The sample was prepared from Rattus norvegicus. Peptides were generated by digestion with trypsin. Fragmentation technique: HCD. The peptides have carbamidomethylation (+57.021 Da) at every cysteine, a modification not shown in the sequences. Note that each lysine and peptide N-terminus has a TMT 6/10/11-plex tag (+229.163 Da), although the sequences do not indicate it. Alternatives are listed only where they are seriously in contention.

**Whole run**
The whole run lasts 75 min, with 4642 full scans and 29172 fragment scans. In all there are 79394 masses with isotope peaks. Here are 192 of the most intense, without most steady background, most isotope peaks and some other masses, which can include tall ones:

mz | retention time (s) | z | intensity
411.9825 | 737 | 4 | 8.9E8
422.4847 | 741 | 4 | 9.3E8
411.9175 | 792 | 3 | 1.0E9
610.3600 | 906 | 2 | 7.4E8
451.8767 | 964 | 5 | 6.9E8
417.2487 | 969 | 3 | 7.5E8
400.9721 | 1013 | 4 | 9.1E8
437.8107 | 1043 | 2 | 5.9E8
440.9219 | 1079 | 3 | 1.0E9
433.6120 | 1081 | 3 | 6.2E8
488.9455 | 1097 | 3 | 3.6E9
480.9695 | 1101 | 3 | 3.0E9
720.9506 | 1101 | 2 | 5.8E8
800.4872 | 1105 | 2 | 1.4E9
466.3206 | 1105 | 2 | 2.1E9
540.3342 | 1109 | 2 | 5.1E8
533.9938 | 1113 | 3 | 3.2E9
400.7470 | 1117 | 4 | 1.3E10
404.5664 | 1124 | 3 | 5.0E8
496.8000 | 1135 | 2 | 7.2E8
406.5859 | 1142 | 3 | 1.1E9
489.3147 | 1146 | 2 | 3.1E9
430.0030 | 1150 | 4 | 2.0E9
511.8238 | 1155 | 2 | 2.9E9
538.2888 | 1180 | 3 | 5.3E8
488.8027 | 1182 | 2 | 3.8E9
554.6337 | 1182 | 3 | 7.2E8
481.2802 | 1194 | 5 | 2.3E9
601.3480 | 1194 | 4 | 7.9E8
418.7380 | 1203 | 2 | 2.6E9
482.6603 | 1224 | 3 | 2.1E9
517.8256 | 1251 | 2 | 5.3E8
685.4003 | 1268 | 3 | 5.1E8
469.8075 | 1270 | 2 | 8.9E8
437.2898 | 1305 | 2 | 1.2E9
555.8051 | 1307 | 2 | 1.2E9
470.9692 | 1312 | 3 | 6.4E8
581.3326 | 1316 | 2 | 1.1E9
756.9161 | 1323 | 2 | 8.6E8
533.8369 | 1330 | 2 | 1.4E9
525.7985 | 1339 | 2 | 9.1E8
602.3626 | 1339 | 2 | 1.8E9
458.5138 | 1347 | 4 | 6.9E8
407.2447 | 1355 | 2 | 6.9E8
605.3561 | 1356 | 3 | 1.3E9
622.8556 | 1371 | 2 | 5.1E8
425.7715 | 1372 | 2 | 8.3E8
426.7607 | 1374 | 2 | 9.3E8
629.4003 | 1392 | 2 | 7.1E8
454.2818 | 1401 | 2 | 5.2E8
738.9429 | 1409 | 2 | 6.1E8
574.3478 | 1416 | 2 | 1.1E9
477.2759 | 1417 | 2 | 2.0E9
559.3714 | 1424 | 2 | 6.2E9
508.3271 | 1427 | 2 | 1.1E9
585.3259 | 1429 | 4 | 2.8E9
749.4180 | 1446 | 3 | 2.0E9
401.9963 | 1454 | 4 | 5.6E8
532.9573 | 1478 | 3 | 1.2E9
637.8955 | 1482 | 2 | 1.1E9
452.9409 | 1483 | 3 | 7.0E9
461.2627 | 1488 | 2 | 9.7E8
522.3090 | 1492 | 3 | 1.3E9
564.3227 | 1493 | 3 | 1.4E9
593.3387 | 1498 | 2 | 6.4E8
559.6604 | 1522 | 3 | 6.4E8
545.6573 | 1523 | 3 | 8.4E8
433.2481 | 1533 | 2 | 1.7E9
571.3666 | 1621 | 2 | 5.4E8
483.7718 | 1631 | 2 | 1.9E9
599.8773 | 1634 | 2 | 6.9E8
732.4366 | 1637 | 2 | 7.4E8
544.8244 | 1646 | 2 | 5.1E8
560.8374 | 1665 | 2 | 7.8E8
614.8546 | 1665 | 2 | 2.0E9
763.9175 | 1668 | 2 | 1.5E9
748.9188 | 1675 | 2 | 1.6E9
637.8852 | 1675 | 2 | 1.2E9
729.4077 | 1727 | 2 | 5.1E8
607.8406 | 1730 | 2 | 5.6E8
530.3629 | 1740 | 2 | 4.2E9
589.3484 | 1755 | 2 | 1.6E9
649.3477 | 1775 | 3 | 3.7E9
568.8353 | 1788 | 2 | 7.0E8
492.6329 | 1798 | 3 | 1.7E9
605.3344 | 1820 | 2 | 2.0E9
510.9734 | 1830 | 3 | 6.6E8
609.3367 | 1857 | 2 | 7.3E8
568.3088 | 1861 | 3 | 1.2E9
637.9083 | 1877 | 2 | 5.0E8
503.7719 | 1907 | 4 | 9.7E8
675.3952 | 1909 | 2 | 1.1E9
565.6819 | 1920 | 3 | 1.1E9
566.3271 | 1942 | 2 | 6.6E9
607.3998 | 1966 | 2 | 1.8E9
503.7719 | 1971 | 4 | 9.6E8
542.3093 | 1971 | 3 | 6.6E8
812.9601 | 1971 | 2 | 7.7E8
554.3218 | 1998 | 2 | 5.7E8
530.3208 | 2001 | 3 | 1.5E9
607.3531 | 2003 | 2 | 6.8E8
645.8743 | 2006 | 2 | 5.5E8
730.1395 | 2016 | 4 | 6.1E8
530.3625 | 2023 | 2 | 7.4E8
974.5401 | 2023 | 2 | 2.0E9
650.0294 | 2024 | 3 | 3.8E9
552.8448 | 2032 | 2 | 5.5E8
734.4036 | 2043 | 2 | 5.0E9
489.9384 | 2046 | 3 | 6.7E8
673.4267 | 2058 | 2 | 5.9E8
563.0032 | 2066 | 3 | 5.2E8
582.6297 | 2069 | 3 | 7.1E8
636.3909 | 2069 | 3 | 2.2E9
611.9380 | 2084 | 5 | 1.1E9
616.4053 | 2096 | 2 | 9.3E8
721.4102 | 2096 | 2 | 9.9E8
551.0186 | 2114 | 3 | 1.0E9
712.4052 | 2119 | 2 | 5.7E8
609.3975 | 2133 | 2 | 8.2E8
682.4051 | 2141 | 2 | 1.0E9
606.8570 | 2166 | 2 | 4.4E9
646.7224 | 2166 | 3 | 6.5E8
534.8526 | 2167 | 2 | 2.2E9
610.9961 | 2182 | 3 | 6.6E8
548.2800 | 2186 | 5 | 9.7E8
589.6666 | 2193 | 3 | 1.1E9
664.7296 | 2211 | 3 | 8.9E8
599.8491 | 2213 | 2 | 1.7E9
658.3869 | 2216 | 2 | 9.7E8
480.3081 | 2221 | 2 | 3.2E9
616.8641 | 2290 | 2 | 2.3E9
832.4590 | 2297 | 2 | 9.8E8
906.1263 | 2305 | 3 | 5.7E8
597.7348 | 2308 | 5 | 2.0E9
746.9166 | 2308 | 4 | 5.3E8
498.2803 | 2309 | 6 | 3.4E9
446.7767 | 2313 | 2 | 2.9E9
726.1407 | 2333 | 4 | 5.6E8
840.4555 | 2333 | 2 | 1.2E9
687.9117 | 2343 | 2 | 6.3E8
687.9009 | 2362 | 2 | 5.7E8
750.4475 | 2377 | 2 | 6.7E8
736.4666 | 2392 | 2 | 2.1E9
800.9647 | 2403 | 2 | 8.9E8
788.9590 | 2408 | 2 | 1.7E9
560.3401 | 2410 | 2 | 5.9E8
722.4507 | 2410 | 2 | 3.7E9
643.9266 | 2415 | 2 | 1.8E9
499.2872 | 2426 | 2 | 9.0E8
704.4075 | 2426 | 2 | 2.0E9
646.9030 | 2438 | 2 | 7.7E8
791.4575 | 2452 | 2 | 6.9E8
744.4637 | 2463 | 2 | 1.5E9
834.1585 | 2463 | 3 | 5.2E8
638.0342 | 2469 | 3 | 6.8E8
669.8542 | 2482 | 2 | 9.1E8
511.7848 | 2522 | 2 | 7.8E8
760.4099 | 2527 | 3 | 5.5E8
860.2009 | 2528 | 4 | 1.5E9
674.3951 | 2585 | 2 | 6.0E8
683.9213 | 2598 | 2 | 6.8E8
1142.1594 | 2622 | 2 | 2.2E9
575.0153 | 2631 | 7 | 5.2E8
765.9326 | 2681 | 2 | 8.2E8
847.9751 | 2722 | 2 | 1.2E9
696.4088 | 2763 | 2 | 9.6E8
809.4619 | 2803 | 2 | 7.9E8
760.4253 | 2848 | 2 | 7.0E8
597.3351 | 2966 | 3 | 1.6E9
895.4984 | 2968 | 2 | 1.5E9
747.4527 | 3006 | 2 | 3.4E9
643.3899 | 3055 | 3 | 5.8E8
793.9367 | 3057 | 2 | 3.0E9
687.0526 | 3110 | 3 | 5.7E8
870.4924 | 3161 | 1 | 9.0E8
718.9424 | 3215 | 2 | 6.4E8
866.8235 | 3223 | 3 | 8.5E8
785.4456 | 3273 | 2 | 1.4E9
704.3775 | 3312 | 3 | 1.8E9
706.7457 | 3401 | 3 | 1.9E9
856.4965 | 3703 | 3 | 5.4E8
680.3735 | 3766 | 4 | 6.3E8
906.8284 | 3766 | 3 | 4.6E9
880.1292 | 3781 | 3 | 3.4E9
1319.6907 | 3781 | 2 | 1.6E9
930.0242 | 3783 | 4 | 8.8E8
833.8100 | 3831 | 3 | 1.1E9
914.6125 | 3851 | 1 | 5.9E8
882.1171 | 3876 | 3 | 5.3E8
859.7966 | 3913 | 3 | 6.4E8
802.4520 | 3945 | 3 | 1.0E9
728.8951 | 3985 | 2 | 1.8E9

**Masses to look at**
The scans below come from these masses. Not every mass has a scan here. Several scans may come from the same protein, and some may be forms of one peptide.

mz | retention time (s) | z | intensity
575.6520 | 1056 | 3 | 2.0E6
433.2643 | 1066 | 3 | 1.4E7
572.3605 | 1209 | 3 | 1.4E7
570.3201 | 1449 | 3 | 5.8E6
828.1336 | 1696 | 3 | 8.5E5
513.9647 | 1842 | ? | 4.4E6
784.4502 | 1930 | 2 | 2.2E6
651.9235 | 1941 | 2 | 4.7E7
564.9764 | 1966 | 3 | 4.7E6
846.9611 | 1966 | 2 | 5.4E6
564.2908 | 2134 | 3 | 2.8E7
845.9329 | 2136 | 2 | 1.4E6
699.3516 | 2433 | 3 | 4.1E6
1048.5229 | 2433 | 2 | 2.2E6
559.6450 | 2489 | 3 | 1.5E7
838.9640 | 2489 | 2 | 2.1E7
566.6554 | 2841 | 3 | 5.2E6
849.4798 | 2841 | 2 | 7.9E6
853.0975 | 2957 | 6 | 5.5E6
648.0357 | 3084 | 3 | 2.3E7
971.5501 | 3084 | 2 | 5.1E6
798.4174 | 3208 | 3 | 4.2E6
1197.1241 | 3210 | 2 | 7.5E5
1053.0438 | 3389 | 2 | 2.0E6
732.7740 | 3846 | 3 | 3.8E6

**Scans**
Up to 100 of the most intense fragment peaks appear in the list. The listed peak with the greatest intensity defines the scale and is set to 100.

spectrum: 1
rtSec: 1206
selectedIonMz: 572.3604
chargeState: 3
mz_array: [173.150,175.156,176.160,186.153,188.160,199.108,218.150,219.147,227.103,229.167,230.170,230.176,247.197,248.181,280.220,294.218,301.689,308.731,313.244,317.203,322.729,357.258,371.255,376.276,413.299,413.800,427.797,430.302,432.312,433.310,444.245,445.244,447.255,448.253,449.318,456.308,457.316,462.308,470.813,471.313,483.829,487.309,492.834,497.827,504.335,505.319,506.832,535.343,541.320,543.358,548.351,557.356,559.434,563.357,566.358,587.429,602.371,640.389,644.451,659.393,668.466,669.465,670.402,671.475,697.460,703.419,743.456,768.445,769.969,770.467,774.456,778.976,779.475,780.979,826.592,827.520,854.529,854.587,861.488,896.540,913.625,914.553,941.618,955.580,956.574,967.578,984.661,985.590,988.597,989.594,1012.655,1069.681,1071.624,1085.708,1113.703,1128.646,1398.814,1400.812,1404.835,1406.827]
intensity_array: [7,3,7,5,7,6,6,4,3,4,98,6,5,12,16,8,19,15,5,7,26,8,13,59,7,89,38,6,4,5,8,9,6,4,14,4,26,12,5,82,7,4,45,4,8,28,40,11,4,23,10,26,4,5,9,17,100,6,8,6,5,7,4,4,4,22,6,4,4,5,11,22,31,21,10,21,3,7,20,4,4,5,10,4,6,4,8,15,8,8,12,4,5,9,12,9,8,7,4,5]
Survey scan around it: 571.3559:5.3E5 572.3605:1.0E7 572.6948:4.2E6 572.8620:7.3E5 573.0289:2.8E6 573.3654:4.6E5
Possible peptides:
1. KGPISATPEK (very strong)
From: Treacher Collins Franceschetti syndrome 1, homolog (Predicted), isoform CRA_a (Tcof1_predicted, A6IXE0)
Peak annotations:
- 199.108: int. TP
- 227.103: int. PE
- 230.170: tag ion
- 294.218: b1²⁺
- 301.689: y3²⁺
- 322.729: b2²⁺
- 371.255: b3²⁺
- 376.276: y1
- 427.797: b4²⁺
- 462.308: b5-H2O²⁺
- 471.313: b5²⁺
- 487.309: y2-H2O
- 497.827: b6-H2O²⁺
- 505.319: y2
- 506.832: b6²⁺
- 548.351: b7-H2O²⁺
- 557.356: b7²⁺
- 559.434: a1
- 566.358: parent-H2O³⁺
- 587.429: b1
- 602.371: y3
- 644.451: b2
- 670.402: b9²⁺
- 703.419: y4
- 774.456: y5
- 826.592: a4
- 854.587: b4
- 861.488: y6
- 913.625: a5
- 941.618: b5
- 984.661: a6
- 1012.655: b6
- 1071.624: y8
- 1085.708: a7
- 1113.703: b7
- 1128.646: y9

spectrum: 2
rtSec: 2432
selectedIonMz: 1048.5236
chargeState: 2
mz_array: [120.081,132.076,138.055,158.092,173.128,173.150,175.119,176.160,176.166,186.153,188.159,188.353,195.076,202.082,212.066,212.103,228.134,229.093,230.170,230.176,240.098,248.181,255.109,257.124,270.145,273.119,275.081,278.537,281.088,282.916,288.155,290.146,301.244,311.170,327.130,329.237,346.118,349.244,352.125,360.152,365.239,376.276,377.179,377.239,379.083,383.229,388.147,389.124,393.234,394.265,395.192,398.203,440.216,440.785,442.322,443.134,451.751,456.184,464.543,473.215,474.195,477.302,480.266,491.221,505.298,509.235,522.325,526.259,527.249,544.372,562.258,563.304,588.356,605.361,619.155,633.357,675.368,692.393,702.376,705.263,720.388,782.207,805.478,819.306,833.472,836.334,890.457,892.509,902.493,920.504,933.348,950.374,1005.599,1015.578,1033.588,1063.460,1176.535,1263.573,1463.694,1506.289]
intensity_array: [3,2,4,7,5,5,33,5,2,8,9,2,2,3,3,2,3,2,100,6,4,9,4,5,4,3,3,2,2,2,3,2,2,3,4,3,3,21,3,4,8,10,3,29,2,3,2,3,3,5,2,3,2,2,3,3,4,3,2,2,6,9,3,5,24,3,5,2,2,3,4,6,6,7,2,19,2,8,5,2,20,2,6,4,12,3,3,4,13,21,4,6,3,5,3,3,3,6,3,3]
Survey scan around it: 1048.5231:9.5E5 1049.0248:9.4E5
Possible peptides:
1. FQQSLSIINNCANSDR (very strong)
From: Dedicator of cytokinesis 9 (Dock9, F1LSM8)
Peak annotations:
- 120.081: imm. F
- 158.092: y1-NH3
- 175.119: y1
- 202.082: int. NS
- 228.134: int. IN
- 229.093: int. NN
- 230.170: tag ion
- 257.124: int. QQ
- 270.145: int. SLS-H2O
- 273.119: y2-NH3
- 275.081: int. NC
- 288.155: int. SLS
- 290.146: y2
- 346.118: int. NCA
- 349.244: a1
- 360.152: y3-NH3
- 377.179: y3
- 377.239: b1
- 388.147: int. ANSD
- 389.124: int. NNC
- 473.215: y4-H2O
- 474.195: y4-NH3
- 477.302: a2
- 491.221: y4
- 505.298: b2
- 562.258: y5
- 605.361: a3
- 633.357: b3
- 692.393: a4
- 702.376: b4-H2O
- 705.263: y6-NH3
- 720.388: b4
- 805.478: a5
- 819.306: y7-NH3
- 833.472: b5
- 836.334: y7
- 892.509: a6
- 902.493: b6-H2O
- 920.504: b6
- 933.348: y8-NH3
- 950.374: y8
- 1005.599: a7
- 1015.578: b7-H2O
- 1033.588: b7
- 1063.460: y9
- 1176.535: y10
- 1263.573: y11
- 1463.694: y13

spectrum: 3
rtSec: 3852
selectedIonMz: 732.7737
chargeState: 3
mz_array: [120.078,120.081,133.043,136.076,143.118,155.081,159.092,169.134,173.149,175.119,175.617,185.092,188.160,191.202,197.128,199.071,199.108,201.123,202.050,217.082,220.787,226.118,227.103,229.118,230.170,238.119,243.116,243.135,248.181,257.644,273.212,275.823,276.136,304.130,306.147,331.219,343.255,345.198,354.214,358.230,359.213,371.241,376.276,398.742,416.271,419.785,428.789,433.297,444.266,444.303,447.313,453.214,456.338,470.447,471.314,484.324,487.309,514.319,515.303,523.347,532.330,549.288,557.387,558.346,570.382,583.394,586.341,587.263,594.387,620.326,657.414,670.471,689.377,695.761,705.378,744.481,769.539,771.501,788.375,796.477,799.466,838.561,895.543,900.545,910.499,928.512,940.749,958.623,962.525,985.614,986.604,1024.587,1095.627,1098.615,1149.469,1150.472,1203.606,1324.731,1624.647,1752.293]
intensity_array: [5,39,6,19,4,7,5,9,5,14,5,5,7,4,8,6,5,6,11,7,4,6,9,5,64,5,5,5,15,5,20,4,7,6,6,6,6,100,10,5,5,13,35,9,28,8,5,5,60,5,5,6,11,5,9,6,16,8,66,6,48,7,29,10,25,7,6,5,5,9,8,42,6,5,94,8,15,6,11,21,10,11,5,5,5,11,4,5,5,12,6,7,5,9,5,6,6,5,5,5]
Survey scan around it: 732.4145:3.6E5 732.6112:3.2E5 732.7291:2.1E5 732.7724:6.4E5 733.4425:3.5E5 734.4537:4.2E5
Possible peptides:
1. TLLLVSELGLESEVLPVR (very strong)
From: Protoporphyrinogen oxidase (Ppox, A6JFW5)
Peak annotations:
- 175.119: y1
- 230.170: tag ion
- 331.219: b1
- 354.214: y3-NH3
- 371.241: y3
- 444.303: b2
- 484.324: y4
- 557.387: b3
- 583.394: y5
- 670.471: b4
- 769.539: b5
- 799.466: y7
- 838.561: b6-H2O
- 910.499: y8-H2O
- 928.512: y8
- 985.614: b7
- 1098.615: y10

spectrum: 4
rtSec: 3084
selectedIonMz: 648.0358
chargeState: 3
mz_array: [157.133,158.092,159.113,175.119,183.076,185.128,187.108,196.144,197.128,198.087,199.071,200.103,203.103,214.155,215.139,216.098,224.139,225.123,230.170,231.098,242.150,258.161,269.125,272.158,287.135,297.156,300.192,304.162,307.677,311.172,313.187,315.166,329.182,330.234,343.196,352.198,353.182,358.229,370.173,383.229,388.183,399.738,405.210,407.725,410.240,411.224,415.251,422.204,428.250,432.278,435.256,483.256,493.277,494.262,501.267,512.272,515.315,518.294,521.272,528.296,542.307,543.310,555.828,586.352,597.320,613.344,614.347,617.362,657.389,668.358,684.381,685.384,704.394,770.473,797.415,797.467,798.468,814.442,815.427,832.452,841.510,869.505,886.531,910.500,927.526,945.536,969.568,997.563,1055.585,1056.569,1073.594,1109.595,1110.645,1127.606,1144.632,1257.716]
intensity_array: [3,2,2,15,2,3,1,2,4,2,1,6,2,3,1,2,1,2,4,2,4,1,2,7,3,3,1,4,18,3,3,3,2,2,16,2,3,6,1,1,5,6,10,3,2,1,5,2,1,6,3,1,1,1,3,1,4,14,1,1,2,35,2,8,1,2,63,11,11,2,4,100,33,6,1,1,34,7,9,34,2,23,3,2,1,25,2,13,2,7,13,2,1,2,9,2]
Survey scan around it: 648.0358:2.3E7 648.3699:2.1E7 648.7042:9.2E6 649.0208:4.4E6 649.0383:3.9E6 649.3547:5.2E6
Possible peptides:
1. QGQAALAQLQSVLTER (very strong)
From: Tubulin-specific chaperone C (Tbcc, M0R7S2)
Peak annotations:
- 157.133: int. AL-CO
- 158.092: y1-NH3
- 159.113: int. SV-CO
- 175.119: y1
- 185.128: int. AL
- 187.108: int. SV
- 197.128: int. LT-H2O
- 198.087: int. QS-H2O
- 200.103: int. QA
- 203.103: int. TE-CO
- 214.155: int. QL-CO
- 215.139: int. LT
- 216.098: int. QS
- 230.170: tag ion
- 231.098: int. TE
- 242.150: int. QL
- 287.135: y2-NH3
- 297.156: int. QSV-H2O
- 300.192: int. SVL
- 304.162: y2
- 311.172: int. LQS-H2O
- 313.187: int. LAQ
- 315.166: int. QSV
- 329.182: int. LQS
- 330.234: a1
- 358.229: b1
- 388.183: y3-NH3
- 405.210: y3
- 407.725: y7-H2O²⁺
- 415.251: b2
- 428.250: int. LQSV
- 501.267: y4-NH3
- 515.315: a3
- 518.294: y4
- 528.296: y9-H2O²⁺
- 543.310: b3
- 586.352: a4
- 597.320: b4-NH3
- 614.347: b4
- 617.362: y5
- 657.389: a5
- 668.358: b5-NH3
- 685.384: b5
- 704.394: y6
- 770.473: a6
- 798.468: b6
- 814.442: y7-H2O
- 815.427: y7-NH3
- 832.452: y7
- 841.510: a7
- 869.505: b7
- 927.526: y8-H2O
- 945.536: y8
- 969.568: a8
- 997.563: b8
- 1055.585: y9-H2O
- 1056.569: y9-NH3
- 1073.594: y9
- 1110.645: b9
- 1127.606: y10-NH3
- 1144.632: y10
- 1257.716: y11

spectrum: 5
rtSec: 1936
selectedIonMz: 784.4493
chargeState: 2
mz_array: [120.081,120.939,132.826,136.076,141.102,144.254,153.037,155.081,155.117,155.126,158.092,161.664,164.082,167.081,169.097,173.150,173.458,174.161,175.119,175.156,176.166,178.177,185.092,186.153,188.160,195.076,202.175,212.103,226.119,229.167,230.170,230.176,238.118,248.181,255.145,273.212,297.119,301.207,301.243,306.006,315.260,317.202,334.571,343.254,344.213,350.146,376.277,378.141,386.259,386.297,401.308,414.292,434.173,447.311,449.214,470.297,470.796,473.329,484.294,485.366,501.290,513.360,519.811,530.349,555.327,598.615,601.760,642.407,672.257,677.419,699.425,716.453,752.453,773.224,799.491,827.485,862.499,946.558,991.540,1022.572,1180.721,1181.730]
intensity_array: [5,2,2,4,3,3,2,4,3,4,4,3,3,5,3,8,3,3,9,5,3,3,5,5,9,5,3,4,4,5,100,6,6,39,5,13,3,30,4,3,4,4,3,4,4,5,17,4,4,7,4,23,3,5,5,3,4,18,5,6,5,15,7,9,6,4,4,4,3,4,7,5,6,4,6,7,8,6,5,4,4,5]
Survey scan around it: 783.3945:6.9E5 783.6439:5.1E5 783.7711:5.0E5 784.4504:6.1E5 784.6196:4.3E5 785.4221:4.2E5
Possible peptides:
1. ALVEGQFM[Oxidation]AK (very strong)
From: Xylulose kinase (Xylb, Q3MIF4)
Peak annotations:
- 120.081: imm. F
- 230.170: tag ion
- 273.212: a1
- 301.207: b1
- 376.277: y1
- 386.297: a2
- 414.292: b2
- 447.311: y2
- 485.366: a3
- 513.360: b3
- 530.349: y3-CH4SO
- 642.407: b4
- 677.419: y4-CH4SO
- 699.425: b5
- 752.453: parent-CH4SO²⁺
- 799.491: a6
- 827.485: b6
- 862.499: y6-CH4SO
- 991.540: y7-CH4SO

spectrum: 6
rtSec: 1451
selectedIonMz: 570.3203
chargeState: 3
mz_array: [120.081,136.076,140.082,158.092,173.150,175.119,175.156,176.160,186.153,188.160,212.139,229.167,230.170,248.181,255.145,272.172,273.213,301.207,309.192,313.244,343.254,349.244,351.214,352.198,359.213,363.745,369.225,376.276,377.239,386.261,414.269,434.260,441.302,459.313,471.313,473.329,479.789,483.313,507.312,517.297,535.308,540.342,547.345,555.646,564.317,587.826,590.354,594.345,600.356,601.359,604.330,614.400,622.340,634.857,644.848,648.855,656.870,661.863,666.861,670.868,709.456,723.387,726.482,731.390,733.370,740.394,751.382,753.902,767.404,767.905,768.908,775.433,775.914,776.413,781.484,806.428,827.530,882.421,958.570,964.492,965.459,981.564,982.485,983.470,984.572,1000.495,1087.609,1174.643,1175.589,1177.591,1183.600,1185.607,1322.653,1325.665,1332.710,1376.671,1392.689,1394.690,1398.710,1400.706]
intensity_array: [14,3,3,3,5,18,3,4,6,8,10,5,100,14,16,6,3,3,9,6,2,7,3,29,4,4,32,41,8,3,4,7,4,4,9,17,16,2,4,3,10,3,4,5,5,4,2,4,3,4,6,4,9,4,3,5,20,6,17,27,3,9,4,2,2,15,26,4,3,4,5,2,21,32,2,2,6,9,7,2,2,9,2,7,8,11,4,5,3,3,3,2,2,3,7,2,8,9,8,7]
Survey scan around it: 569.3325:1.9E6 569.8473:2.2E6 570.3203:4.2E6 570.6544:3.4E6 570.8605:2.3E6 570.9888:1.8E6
Possible peptides:
1. FGTSEMTKPPR (very strong)
From: E3 SUMO-protein ligase RanBP2 (Ranbp2, A0A8I5YC36)
Peak annotations:
- 120.081: imm. F
- 158.092: y1-NH3
- 175.119: y1
- 230.170: tag ion
- 255.145: y2-NH3
- 272.172: y2
- 349.244: a1
- 351.214: y3-H2O
- 352.198: y3-NH3
- 363.745: y4²⁺
- 369.225: y3
- 377.239: b1
- 414.269: y5²⁺
- 434.260: b2
- 479.789: y6²⁺
- 507.312: a3
- 517.297: b3-H2O
- 535.308: b3
- 564.317: parent-H2O³⁺
- 587.826: y8²⁺
- 590.354: int. MTK
- 594.345: a4
- 604.330: b4-H2O
- 622.340: b4
- 661.863: b8-H2O²⁺
- 666.861: y10²⁺
- 670.868: b8²⁺
- 709.456: y4-NH3
- 723.387: a5
- 726.482: y4
- 733.370: b5-H2O
- 751.382: b5
- 827.530: y5
- 882.421: b6
- 958.570: y6
- 965.459: b7-H2O
- 983.470: b7
- 1087.609: y7
- 1174.643: y8
- 1332.710: y10

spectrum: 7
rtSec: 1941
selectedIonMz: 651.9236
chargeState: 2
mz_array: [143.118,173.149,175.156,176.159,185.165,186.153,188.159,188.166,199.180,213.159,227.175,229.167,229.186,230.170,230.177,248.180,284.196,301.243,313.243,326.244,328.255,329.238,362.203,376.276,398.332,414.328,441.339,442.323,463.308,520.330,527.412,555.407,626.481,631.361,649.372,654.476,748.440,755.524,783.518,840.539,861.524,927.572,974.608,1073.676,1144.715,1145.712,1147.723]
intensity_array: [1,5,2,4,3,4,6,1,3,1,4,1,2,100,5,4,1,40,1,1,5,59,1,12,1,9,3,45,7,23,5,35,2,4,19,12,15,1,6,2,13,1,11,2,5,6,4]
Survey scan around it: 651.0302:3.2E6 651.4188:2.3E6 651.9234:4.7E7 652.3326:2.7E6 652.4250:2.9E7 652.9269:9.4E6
Possible peptides:
1. VILVEGSK (very strong)
From: Protoporphyrinogen oxidase (Ppox, A6JFW5)
Peak annotations:
- 185.165: int. LV-CO
- 199.180: int. IL-CO
- 213.159: int. LV
- 227.175: int. IL
- 230.170: tag ion
- 301.243: a1
- 326.244: int. ILV
- 329.238: b1
- 376.276: y1
- 414.328: a2
- 442.323: b2
- 463.308: y2
- 520.330: y3
- 527.412: a3
- 555.407: b3
- 626.481: a4
- 631.361: y4-H2O
- 649.372: y4
- 654.476: b4
- 748.440: y5
- 755.524: a5
- 783.518: b5
- 840.539: b6
- 861.524: y6
- 927.572: b7
- 974.608: y7

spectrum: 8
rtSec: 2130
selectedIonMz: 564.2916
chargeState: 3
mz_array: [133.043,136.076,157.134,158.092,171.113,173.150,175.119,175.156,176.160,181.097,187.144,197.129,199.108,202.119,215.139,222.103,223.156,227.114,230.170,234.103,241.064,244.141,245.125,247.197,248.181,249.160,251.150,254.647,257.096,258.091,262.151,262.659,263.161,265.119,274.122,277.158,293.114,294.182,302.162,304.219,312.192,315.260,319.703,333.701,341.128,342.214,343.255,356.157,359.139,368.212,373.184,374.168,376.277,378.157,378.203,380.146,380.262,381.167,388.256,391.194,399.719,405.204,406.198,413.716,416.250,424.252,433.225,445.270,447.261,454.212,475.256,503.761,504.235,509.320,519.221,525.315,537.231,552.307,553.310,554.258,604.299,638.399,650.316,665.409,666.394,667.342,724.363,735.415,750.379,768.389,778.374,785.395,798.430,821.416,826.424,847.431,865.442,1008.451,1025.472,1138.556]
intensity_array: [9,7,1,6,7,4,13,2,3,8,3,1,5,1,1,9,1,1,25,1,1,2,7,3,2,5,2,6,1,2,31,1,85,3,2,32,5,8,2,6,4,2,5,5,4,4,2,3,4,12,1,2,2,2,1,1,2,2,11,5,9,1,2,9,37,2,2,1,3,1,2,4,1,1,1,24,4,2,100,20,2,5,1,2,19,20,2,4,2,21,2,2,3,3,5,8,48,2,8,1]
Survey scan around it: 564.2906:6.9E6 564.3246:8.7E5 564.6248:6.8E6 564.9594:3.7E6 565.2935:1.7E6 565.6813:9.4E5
Possible peptides:
1. WHLCPTLYESR (very strong)
From: UPF0696 protein C11orf68 homolog (Bles03, Q566Q8)
Peak annotations:
- 133.043: imm. C(cam)
- 136.076: imm. Y
- 158.092: y1-NH3
- 171.113: int. PT-CO
- 175.119: y1
- 181.097: int. PT-H2O
- 187.144: int. TL-CO
- 197.129: int. TL-H2O
- 199.108: int. PT
- 215.139: int. TL
- 223.156: int. HL-CO
- 230.170: tag ion
- 244.141: y2-H2O
- 245.125: y2-NH3
- 251.150: int. HL
- 258.091: int. CP
- 262.151: y2
- 265.119: int. YE-CO
- 274.122: int. LC
- 277.158: b2²⁺
- 293.114: int. YE
- 294.182: int. PTL-H2O
- 312.192: int. PTL
- 333.701: b3²⁺
- 341.128: int. CPT-H2O
- 359.139: int. CPT
- 373.184: y3-H2O
- 374.168: y3-NH3
- 378.203: int. TLY
- 380.146: int. YES
- 388.256: a1
- 391.194: y3
- 406.198: int. LYE
- 413.716: b4²⁺
- 416.250: b1
- 433.225: y7²⁺
- 475.256: int. PTLY
- 503.761: b6-H2O²⁺
- 504.235: y8-H2O²⁺
- 525.315: a2
- 537.231: y4-NH3
- 553.310: b2
- 554.258: y4
- 604.299: int. PTLYE
- 638.399: a3
- 650.316: y5-NH3
- 666.394: b3
- 667.342: y5
- 750.379: y6-H2O
- 768.389: y6
- 798.430: a4
- 826.424: b4
- 847.431: y7-H2O
- 865.442: y7
- 1008.451: y8-NH3
- 1025.472: y8
- 1138.556: y9

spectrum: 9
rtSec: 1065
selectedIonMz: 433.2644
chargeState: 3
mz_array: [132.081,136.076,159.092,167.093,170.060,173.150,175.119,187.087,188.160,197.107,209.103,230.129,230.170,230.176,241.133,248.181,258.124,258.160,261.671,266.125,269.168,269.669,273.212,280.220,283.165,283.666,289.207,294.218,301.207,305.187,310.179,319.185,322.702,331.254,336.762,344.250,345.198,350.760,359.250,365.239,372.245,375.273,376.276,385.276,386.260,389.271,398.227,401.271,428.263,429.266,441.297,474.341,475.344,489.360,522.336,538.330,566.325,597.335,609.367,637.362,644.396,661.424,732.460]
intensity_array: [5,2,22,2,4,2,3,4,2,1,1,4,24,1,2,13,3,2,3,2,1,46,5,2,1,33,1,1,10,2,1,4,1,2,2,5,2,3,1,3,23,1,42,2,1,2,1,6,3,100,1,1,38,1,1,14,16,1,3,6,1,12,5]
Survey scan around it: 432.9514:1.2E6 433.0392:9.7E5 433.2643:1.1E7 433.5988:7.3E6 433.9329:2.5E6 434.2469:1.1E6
Possible peptides:
1. AAGHAWVK (very strong)
From: A-kinase anchor protein SPHKAP (Sphkap, P0C6C0)
Peak annotations:
- 159.092: imm. W
- 209.103: int. HA
- 230.129: int. AW-CO
- 230.170: tag ion
- 258.124: int. AW
- 266.125: int. AGH
- 273.212: a1
- 283.666: b4²⁺
- 301.207: b1
- 310.179: b5-H2O²⁺
- 319.185: b5²⁺
- 322.702: y3-NH3²⁺
- 344.250: a2
- 359.250: y1-NH3
- 372.245: b2
- 376.276: y1
- 401.271: a3
- 429.266: b3
- 475.344: y2
- 538.330: a4
- 566.325: b4
- 609.367: a5
- 637.362: b5
- 644.396: y3-NH3
- 661.424: y3
- 732.460: y4

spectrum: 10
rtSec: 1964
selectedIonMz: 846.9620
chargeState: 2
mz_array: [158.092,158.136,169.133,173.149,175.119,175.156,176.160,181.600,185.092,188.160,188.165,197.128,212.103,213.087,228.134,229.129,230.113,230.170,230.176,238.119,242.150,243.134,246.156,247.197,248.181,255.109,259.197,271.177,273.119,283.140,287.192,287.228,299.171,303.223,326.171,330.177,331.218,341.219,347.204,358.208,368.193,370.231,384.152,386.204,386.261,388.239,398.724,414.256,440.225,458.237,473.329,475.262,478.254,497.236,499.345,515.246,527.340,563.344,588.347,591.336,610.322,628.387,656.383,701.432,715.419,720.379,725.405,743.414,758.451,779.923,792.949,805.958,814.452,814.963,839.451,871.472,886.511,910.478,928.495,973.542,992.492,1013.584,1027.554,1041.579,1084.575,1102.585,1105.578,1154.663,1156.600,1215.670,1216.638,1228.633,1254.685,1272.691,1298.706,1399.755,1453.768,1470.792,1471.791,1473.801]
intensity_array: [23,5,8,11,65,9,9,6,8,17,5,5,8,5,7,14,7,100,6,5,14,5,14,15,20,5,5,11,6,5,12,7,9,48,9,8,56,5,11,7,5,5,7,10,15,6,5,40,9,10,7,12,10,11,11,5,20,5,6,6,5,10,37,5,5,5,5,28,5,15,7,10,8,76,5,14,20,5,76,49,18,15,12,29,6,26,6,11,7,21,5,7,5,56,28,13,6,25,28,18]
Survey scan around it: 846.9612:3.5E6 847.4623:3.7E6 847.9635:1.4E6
Possible peptides:
1. TM[Oxidation]LESAGGLIQTAR (very strong)
From: Talin 1 (Tln1, G3V852)
Peak annotations:
- 158.092: y1-NH3
- 175.119: y1
- 228.134: int. GGL
- 229.129: y2-NH3
- 230.170: tag ion
- 246.156: y2
- 273.119: int. SAGG
- 299.171: int. AGGL
- 303.223: a1
- 330.177: y3-NH3
- 331.218: b1
- 341.219: int. GGLI
- 347.204: y3
- 414.256: b2-CH4SO
- 458.237: y4-NH3
- 475.262: y4
- 478.254: b2
- 527.340: b3-CH4SO
- 563.344: a3
- 588.347: y5
- 591.336: b3
- 656.383: b4-CH4SO
- 701.432: y6
- 720.379: b4
- 743.414: b5-CH4SO
- 758.451: y7
- 814.452: b6-CH4SO
- 814.963: parent-CH4SO²⁺
- 871.472: b7-CH4SO
- 886.511: y9
- 928.495: b8-CH4SO
- 973.542: y10
- 992.492: b8
- 1041.579: b9-CH4SO
- 1084.575: y11-H2O
- 1102.585: y11
- 1105.578: b9
- 1154.663: b10-CH4SO
- 1215.670: y12
- 1298.706: y13-CH4SO

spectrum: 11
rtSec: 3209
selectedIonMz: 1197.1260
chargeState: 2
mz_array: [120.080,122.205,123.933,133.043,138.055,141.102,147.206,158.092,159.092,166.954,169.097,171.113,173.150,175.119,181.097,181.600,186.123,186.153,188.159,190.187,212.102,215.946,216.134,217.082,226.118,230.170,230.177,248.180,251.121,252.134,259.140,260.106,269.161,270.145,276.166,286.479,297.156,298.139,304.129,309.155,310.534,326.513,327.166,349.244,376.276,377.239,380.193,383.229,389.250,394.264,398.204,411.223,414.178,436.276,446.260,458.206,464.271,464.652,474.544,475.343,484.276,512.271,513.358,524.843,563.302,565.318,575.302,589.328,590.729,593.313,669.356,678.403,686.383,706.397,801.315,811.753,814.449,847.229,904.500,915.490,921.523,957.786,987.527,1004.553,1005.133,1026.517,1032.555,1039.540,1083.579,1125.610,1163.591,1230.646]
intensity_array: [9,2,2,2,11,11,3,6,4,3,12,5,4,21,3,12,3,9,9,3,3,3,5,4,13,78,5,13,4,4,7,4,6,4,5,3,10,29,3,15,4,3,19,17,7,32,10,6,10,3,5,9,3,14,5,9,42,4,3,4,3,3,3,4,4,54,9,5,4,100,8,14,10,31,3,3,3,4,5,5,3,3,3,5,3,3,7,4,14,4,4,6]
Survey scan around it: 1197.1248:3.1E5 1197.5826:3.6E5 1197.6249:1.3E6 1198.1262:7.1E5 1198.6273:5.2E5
Possible peptides:
1. FSELPTQMFPAGATPAEITR (very strong)
From: Protein AAR2 homolog (Aar2, A0A0G2K0P7)
Peak annotations:
- 120.080: imm. F
- 141.102: int. PA-CO
- 158.092: y1-NH3
- 169.097: int. PA
- 175.119: y1
- 217.082: int. SE
- 226.118: int. PAG
- 230.170: tag ion
- 252.134: int. ATP-H2O
- 259.140: y2-NH3
- 260.106: int. QM
- 270.145: int. ATP
- 276.166: y2
- 297.156: int. PAGA
- 298.139: int. PAE
- 309.155: int. PTQ-H2O
- 327.166: int. PTQ
- 349.244: a1
- 377.239: b1
- 389.250: y3
- 398.204: int. PAGAT
- 411.223: int. PAEI
- 436.276: a2
- 446.260: b2-H2O
- 458.206: int. PTQM
- 464.271: b2
- 512.271: int. PAEIT
- 565.318: a3
- 575.302: b3-H2O
- 589.328: y5
- 593.313: b3
- 669.356: y6-NH3
- 678.403: a4
- 686.383: y6
- 706.397: b4
- 904.500: b6
- 915.490: y9
- 1032.555: b7
- 1083.579: y11
- 1163.591: b8
- 1230.646: y12

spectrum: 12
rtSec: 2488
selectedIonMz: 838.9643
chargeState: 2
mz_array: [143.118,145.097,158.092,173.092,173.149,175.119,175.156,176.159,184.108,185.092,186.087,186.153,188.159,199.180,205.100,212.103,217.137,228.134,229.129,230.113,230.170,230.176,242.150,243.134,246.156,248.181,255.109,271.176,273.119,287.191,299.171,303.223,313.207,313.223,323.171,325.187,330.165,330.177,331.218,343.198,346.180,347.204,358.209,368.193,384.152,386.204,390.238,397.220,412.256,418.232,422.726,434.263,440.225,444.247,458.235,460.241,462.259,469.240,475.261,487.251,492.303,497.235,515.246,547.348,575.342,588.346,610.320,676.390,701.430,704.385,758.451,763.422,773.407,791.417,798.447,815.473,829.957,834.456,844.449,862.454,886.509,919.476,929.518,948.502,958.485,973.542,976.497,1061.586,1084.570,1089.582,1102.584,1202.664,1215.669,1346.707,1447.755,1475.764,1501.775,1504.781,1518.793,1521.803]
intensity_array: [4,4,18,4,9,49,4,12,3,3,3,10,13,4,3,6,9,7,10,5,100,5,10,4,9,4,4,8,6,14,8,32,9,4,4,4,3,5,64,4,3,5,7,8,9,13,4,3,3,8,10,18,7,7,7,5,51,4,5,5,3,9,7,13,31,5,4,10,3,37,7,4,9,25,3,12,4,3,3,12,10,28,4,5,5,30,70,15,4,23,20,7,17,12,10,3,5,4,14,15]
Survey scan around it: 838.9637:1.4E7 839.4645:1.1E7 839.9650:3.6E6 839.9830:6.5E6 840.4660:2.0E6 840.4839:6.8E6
Relative to scan 10, the neutral mass is about 16.00 Da lighter. Recurring here: scan 10's y4, y5, y6, y7, y9, y10, y11 and y12. Shifted by that mass: that scan's b2 to 462.259, b3 to 575.342, b4 to 704.385, b8 to 976.497, b9 to 1089.582.
Possible peptides:
1. TMLESAGGLIQTAR (very strong)
From: Talin 1 (Tln1, G3V852)
Peak annotations:
- 145.097: int. TA-CO
- 158.092: y1-NH3
- 173.092: int. TA
- 175.119: y1
- 186.087: int. AGG
- 212.103: int. QT-H2O
- 228.134: int. GGL
- 229.129: y2-NH3
- 230.113: int. QT
- 230.170: tag ion
- 242.150: int. IQ
- 243.134: int. LE
- 246.156: y2
- 273.119: int. SAGG
- 299.171: int. AGGL
- 303.223: a1
- 325.187: int. IQT-H2O
- 330.165: int. LES
- 330.177: y3-NH3
- 331.218: b1
- 343.198: int. IQT
- 347.204: y3
- 412.256: int. GLIQ
- 434.263: a2
- 444.247: b2-H2O
- 458.235: y4-NH3
- 462.259: b2
- 475.261: y4
- 547.348: a3
- 575.342: b3
- 588.346: y5
- 676.390: a4
- 701.430: y6
- 704.385: b4
- 758.451: y7
- 763.422: a5
- 773.407: b5-H2O
- 791.417: b5
- 798.447: y8-NH3
- 815.473: y8
- 829.957: parent-H2O²⁺
- 834.456: a6
- 844.449: b6-H2O
- 862.454: b6
- 886.509: y9
- 919.476: b7
- 948.502: a8
- 958.485: b8-H2O
- 973.542: y10
- 976.497: b8
- 1061.586: a9
- 1084.570: y11-H2O
- 1089.582: b9
- 1102.584: y11
- 1202.664: b10
- 1215.669: y12
- 1346.707: y13

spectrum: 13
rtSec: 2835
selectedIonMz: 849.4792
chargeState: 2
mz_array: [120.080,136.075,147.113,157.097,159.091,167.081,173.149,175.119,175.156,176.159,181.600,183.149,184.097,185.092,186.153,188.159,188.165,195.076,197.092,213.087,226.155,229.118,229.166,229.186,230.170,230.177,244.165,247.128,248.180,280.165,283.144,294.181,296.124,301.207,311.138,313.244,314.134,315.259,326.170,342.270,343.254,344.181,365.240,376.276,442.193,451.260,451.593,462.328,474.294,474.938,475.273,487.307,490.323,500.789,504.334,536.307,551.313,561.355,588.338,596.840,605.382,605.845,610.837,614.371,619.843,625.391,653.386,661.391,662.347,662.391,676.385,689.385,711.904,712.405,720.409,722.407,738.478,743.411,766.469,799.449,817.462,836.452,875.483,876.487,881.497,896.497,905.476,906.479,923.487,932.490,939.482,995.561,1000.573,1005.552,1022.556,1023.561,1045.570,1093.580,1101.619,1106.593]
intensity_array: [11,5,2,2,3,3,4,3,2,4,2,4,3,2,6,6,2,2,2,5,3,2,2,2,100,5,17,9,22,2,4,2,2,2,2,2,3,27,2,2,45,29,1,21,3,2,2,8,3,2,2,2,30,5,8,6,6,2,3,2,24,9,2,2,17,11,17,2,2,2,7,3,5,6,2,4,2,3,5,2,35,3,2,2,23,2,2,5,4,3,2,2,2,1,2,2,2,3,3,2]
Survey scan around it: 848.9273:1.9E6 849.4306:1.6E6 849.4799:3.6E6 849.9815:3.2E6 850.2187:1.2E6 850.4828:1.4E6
Possible peptides:
1. LFYLDPDTQK (very strong)
From: Dedicator of cytokinesis 9 (Dock9, F1LSM8)
Peak annotations:
- 120.080: imm. F
- 136.075: imm. Y
- 185.092: int. DP-CO
- 213.087: int. DP
- 229.118: int. LD
- 230.170: tag ion
- 283.144: int. FY-CO
- 296.124: int. PDT-H2O
- 311.138: int. FY
- 314.134: int. PDT
- 315.259: a1
- 326.170: int. LDP
- 343.254: b1
- 376.276: y1
- 442.193: int. PDTQ
- 462.328: a2
- 487.307: y2-NH3
- 490.323: b2
- 504.334: y2
- 605.382: y3
- 625.391: a3
- 653.386: b3
- 720.409: y4
- 738.478: a4
- 766.469: b4
- 799.449: y5-H2O
- 817.462: y5
- 881.497: b5
- 932.490: y6
- 1045.570: y7
- 1093.580: b7

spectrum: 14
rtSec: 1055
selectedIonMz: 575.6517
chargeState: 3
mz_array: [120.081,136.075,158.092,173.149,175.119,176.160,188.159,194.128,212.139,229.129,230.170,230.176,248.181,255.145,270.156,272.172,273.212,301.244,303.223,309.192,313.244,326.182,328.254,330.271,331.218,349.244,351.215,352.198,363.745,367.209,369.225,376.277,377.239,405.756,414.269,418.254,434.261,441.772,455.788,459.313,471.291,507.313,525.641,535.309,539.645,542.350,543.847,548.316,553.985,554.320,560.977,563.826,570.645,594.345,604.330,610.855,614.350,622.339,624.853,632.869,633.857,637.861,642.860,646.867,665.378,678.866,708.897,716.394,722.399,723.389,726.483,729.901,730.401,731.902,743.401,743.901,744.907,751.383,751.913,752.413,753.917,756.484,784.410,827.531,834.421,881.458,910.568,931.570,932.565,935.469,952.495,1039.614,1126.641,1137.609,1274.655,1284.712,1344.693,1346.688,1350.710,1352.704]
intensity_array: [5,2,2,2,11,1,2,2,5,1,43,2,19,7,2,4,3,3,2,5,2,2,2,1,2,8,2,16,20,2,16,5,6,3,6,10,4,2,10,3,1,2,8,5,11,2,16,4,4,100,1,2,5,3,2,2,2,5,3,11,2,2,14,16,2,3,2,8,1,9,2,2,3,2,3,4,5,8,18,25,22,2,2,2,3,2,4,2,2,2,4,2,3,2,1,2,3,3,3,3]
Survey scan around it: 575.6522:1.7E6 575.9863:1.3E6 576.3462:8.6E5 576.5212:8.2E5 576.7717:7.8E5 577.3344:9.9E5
Compared with scan 6, this peptide measures about 15.99 Da heavier. The peaks in common include scan 6's b5, y1, y2, y3, y4, y4²⁺, y5 and y5²⁺. Shifted by that mass, divided by the ion's charge: that scan's b8²⁺ to 678.866.
Possible peptides:
1. FGTSEM[Oxidation]TKPPR (very strong)
From: E3 SUMO-protein ligase RanBP2 (Ranbp2, A0A8I5YC36)
Peak annotations:
- 120.081: imm. F
- 158.092: y1-NH3
- 175.119: y1
- 230.170: tag ion
- 255.145: y2-NH3
- 272.172: y2
- 349.244: a1
- 351.215: y3-H2O
- 352.198: y3-NH3
- 363.745: y4²⁺
- 369.225: y3
- 377.239: b1
- 405.756: y5-NH3²⁺
- 414.269: y5²⁺
- 434.261: b2
- 507.313: a3
- 535.309: b3
- 554.320: parent-CH4SO³⁺
- 594.345: a4
- 604.330: b4-H2O
- 622.339: b4
- 678.866: b8²⁺
- 723.389: a5
- 726.483: y4
- 751.383: b5
- 827.531: y5
- 834.421: b6-CH4SO
- 910.568: y6-CH4SO
- 935.469: b7-CH4SO
- 1039.614: y7-CH4SO
- 1126.641: y8-CH4SO
- 1274.655: y9-NH3
- 1284.712: y10-CH4SO

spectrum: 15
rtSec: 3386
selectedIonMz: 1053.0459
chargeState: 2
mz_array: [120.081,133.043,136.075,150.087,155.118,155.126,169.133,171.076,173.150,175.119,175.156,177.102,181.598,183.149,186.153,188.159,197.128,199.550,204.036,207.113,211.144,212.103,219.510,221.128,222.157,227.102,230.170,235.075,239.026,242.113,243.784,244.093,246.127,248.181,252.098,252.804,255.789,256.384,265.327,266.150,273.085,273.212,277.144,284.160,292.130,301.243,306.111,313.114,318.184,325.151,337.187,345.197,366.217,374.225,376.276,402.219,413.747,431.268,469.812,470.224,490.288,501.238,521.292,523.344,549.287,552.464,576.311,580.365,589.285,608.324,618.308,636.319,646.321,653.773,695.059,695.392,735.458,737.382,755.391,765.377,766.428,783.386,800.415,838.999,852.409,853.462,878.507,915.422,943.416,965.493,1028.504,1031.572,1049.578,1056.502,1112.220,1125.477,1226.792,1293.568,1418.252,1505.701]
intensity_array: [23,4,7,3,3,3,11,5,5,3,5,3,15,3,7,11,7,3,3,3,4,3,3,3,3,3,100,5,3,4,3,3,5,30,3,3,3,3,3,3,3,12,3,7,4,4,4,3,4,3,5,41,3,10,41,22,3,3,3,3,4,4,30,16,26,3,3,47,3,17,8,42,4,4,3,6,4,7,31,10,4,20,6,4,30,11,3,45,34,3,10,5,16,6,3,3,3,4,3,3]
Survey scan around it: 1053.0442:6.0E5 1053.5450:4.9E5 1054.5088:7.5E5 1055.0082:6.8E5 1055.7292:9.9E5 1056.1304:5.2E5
Possible peptides:
1. DGFSFCIPVSADGFK (very strong)
From: E3 SUMO-protein ligase RanBP2 (Ranbp2, A0A8I5YC36)
Peak annotations:
- 120.081: imm. F
- 133.043: imm. C(cam)
- 169.133: int. PV-CO
- 183.149: int. IP-CO
- 197.128: int. PV
- 211.144: int. IP
- 230.170: tag ion
- 244.093: int. ADG
- 266.150: int. PVS-H2O
- 284.160: int. PVS
- 292.130: int. GFS
- 345.197: b1
- 374.225: a2
- 376.276: y1
- 402.219: b2
- 470.224: int. PVSAD
- 521.292: a3
- 523.344: y2
- 549.287: b3
- 580.365: y3
- 608.324: a4
- 618.308: b4-H2O
- 636.319: b4
- 695.392: y4
- 755.391: a5
- 765.377: b5-H2O
- 766.428: y5
- 783.386: b5
- 853.462: y6
- 915.422: a6
- 943.416: b6
- 1028.504: a7
- 1031.572: y8-H2O
- 1049.578: y8
- 1056.502: b7

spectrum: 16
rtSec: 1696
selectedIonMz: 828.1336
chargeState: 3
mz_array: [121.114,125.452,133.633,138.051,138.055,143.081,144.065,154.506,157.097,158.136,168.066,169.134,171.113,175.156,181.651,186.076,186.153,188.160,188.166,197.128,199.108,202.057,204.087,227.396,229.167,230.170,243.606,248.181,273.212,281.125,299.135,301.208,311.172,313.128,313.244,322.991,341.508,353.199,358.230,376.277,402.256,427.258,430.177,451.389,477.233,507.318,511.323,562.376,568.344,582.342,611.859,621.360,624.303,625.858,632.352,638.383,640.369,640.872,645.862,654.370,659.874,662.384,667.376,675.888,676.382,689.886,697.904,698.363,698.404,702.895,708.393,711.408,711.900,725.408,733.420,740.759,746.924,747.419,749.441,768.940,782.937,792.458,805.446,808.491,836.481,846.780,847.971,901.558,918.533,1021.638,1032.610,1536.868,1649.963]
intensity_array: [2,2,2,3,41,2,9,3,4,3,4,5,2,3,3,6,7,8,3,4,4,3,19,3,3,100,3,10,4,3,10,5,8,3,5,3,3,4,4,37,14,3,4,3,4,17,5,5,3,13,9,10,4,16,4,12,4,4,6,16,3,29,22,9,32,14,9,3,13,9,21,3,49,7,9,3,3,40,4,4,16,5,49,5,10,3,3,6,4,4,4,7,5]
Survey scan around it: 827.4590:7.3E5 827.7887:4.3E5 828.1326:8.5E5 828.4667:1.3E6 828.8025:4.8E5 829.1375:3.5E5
Possible peptides:
1. ATPRPTPVNSTAAALPSNMK (very strong)
From: Treacher Collins Franceschetti syndrome 1, homolog (Predicted), isoform CRA_a (Tcof1_predicted, A6IXE0)
Peak annotations:
- 143.081: int. AA
- 169.134: int. PV-CO
- 171.113: int. TP-CO
- 197.128: int. PV
- 199.108: int. TP
- 230.170: tag ion
- 273.212: a1
- 281.125: int. PSN-H2O
- 299.135: int. PSN
- 301.208: b1
- 311.172: int. PVN
- 376.277: y1
- 402.256: b2
- 427.258: b6²⁺
- 430.177: int. PSNM
- 507.318: y2
- 582.342: b9²⁺
- 621.360: y3
- 625.858: b10²⁺
- 638.383: b4-NH3
- 667.376: b11-H2O²⁺
- 676.382: b11²⁺
- 702.895: b12-H2O²⁺
- 708.393: y4
- 711.900: b12²⁺
- 747.419: b13²⁺
- 782.937: b14²⁺
- 805.446: y5
- 836.481: b6-NH3
- 918.533: y6
- 1032.610: b8-NH3

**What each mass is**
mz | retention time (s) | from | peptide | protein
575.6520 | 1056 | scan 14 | FGTSEM[Oxidation]TKPPR | Ranbp2
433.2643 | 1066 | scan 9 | AAGHAWVK | Sphkap
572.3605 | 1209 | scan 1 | KGPISATPEK | Treacher Collins Franceschetti syndrome 1, homolog (Predicted), isoform CRA_a (A6IXE0)
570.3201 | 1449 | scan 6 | FGTSEMTKPPR | Ranbp2
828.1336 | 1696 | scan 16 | ATPRPTPVNSTAAALPSNMK | Treacher Collins Franceschetti syndrome 1, homolog (Predicted), isoform CRA_a (A6IXE0)
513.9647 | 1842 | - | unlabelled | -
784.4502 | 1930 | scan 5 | ALVEGQFM[Oxidation]AK | Xylb
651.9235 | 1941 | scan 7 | VILVEGSK | Ppox
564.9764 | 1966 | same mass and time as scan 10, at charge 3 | TM[Oxidation]LESAGGLIQTAR | Tln1
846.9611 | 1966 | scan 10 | TM[Oxidation]LESAGGLIQTAR | Tln1
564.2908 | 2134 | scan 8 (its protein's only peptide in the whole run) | WHLCPTLYESR | Bles03 (rests on one peptide)
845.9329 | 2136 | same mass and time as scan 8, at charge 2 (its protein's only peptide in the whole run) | WHLCPTLYESR | Bles03 (rests on one peptide)
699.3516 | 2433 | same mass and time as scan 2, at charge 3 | FQQSLSIINNCANSDR | Dock9
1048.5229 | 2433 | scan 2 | FQQSLSIINNCANSDR | Dock9
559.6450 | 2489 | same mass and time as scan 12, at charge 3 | TMLESAGGLIQTAR | Tln1
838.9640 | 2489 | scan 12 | TMLESAGGLIQTAR | Tln1
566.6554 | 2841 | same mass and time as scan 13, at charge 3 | LFYLDPDTQK | Dock9
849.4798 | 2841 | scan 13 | LFYLDPDTQK | Dock9
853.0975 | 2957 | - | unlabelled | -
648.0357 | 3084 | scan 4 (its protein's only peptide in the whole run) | QGQAALAQLQSVLTER | Tbcc (rests on one peptide)
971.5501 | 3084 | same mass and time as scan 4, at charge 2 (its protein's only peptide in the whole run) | QGQAALAQLQSVLTER | Tbcc (rests on one peptide)
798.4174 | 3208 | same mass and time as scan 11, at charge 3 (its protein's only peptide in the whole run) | FSELPTQMFPAGATPAEITR | Aar2 (rests on one peptide)
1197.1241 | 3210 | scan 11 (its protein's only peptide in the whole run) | FSELPTQMFPAGATPAEITR | Aar2 (rests on one peptide)
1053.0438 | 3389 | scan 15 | DGFSFCIPVSADGFK | Ranbp2
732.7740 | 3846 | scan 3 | TLLLVSELGLESEVLPVR | Ppox

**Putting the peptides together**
- Scans 1 and 16: 2 peptides of Treacher Collins Franceschetti syndrome 1, homolog (Predicted), isoform CRA_a (Tcof1_predicted, A6IXE0). These scans cover residues 102-121 and 301-310 of its 1395 residues.
- Scans 2 and 13: 2 peptides of Dedicator of cytokinesis 9 (Dock9, F1LSM8). These scans cover residues 337-346 and 1563-1578 of its 2116 residues.
- Scans 3 and 7: 2 peptides of Protoporphyrinogen oxidase (Ppox, A6JFW5). These scans cover residues 30-37 and 71-88 of its 477 residues.
- Scans 6, 14 and 15: 2 peptides of E3 SUMO-protein ligase RanBP2 (Ranbp2, A0A8I5YC36). These scans cover residues 1576-1586 and 1761-1775 of its 3114 residues.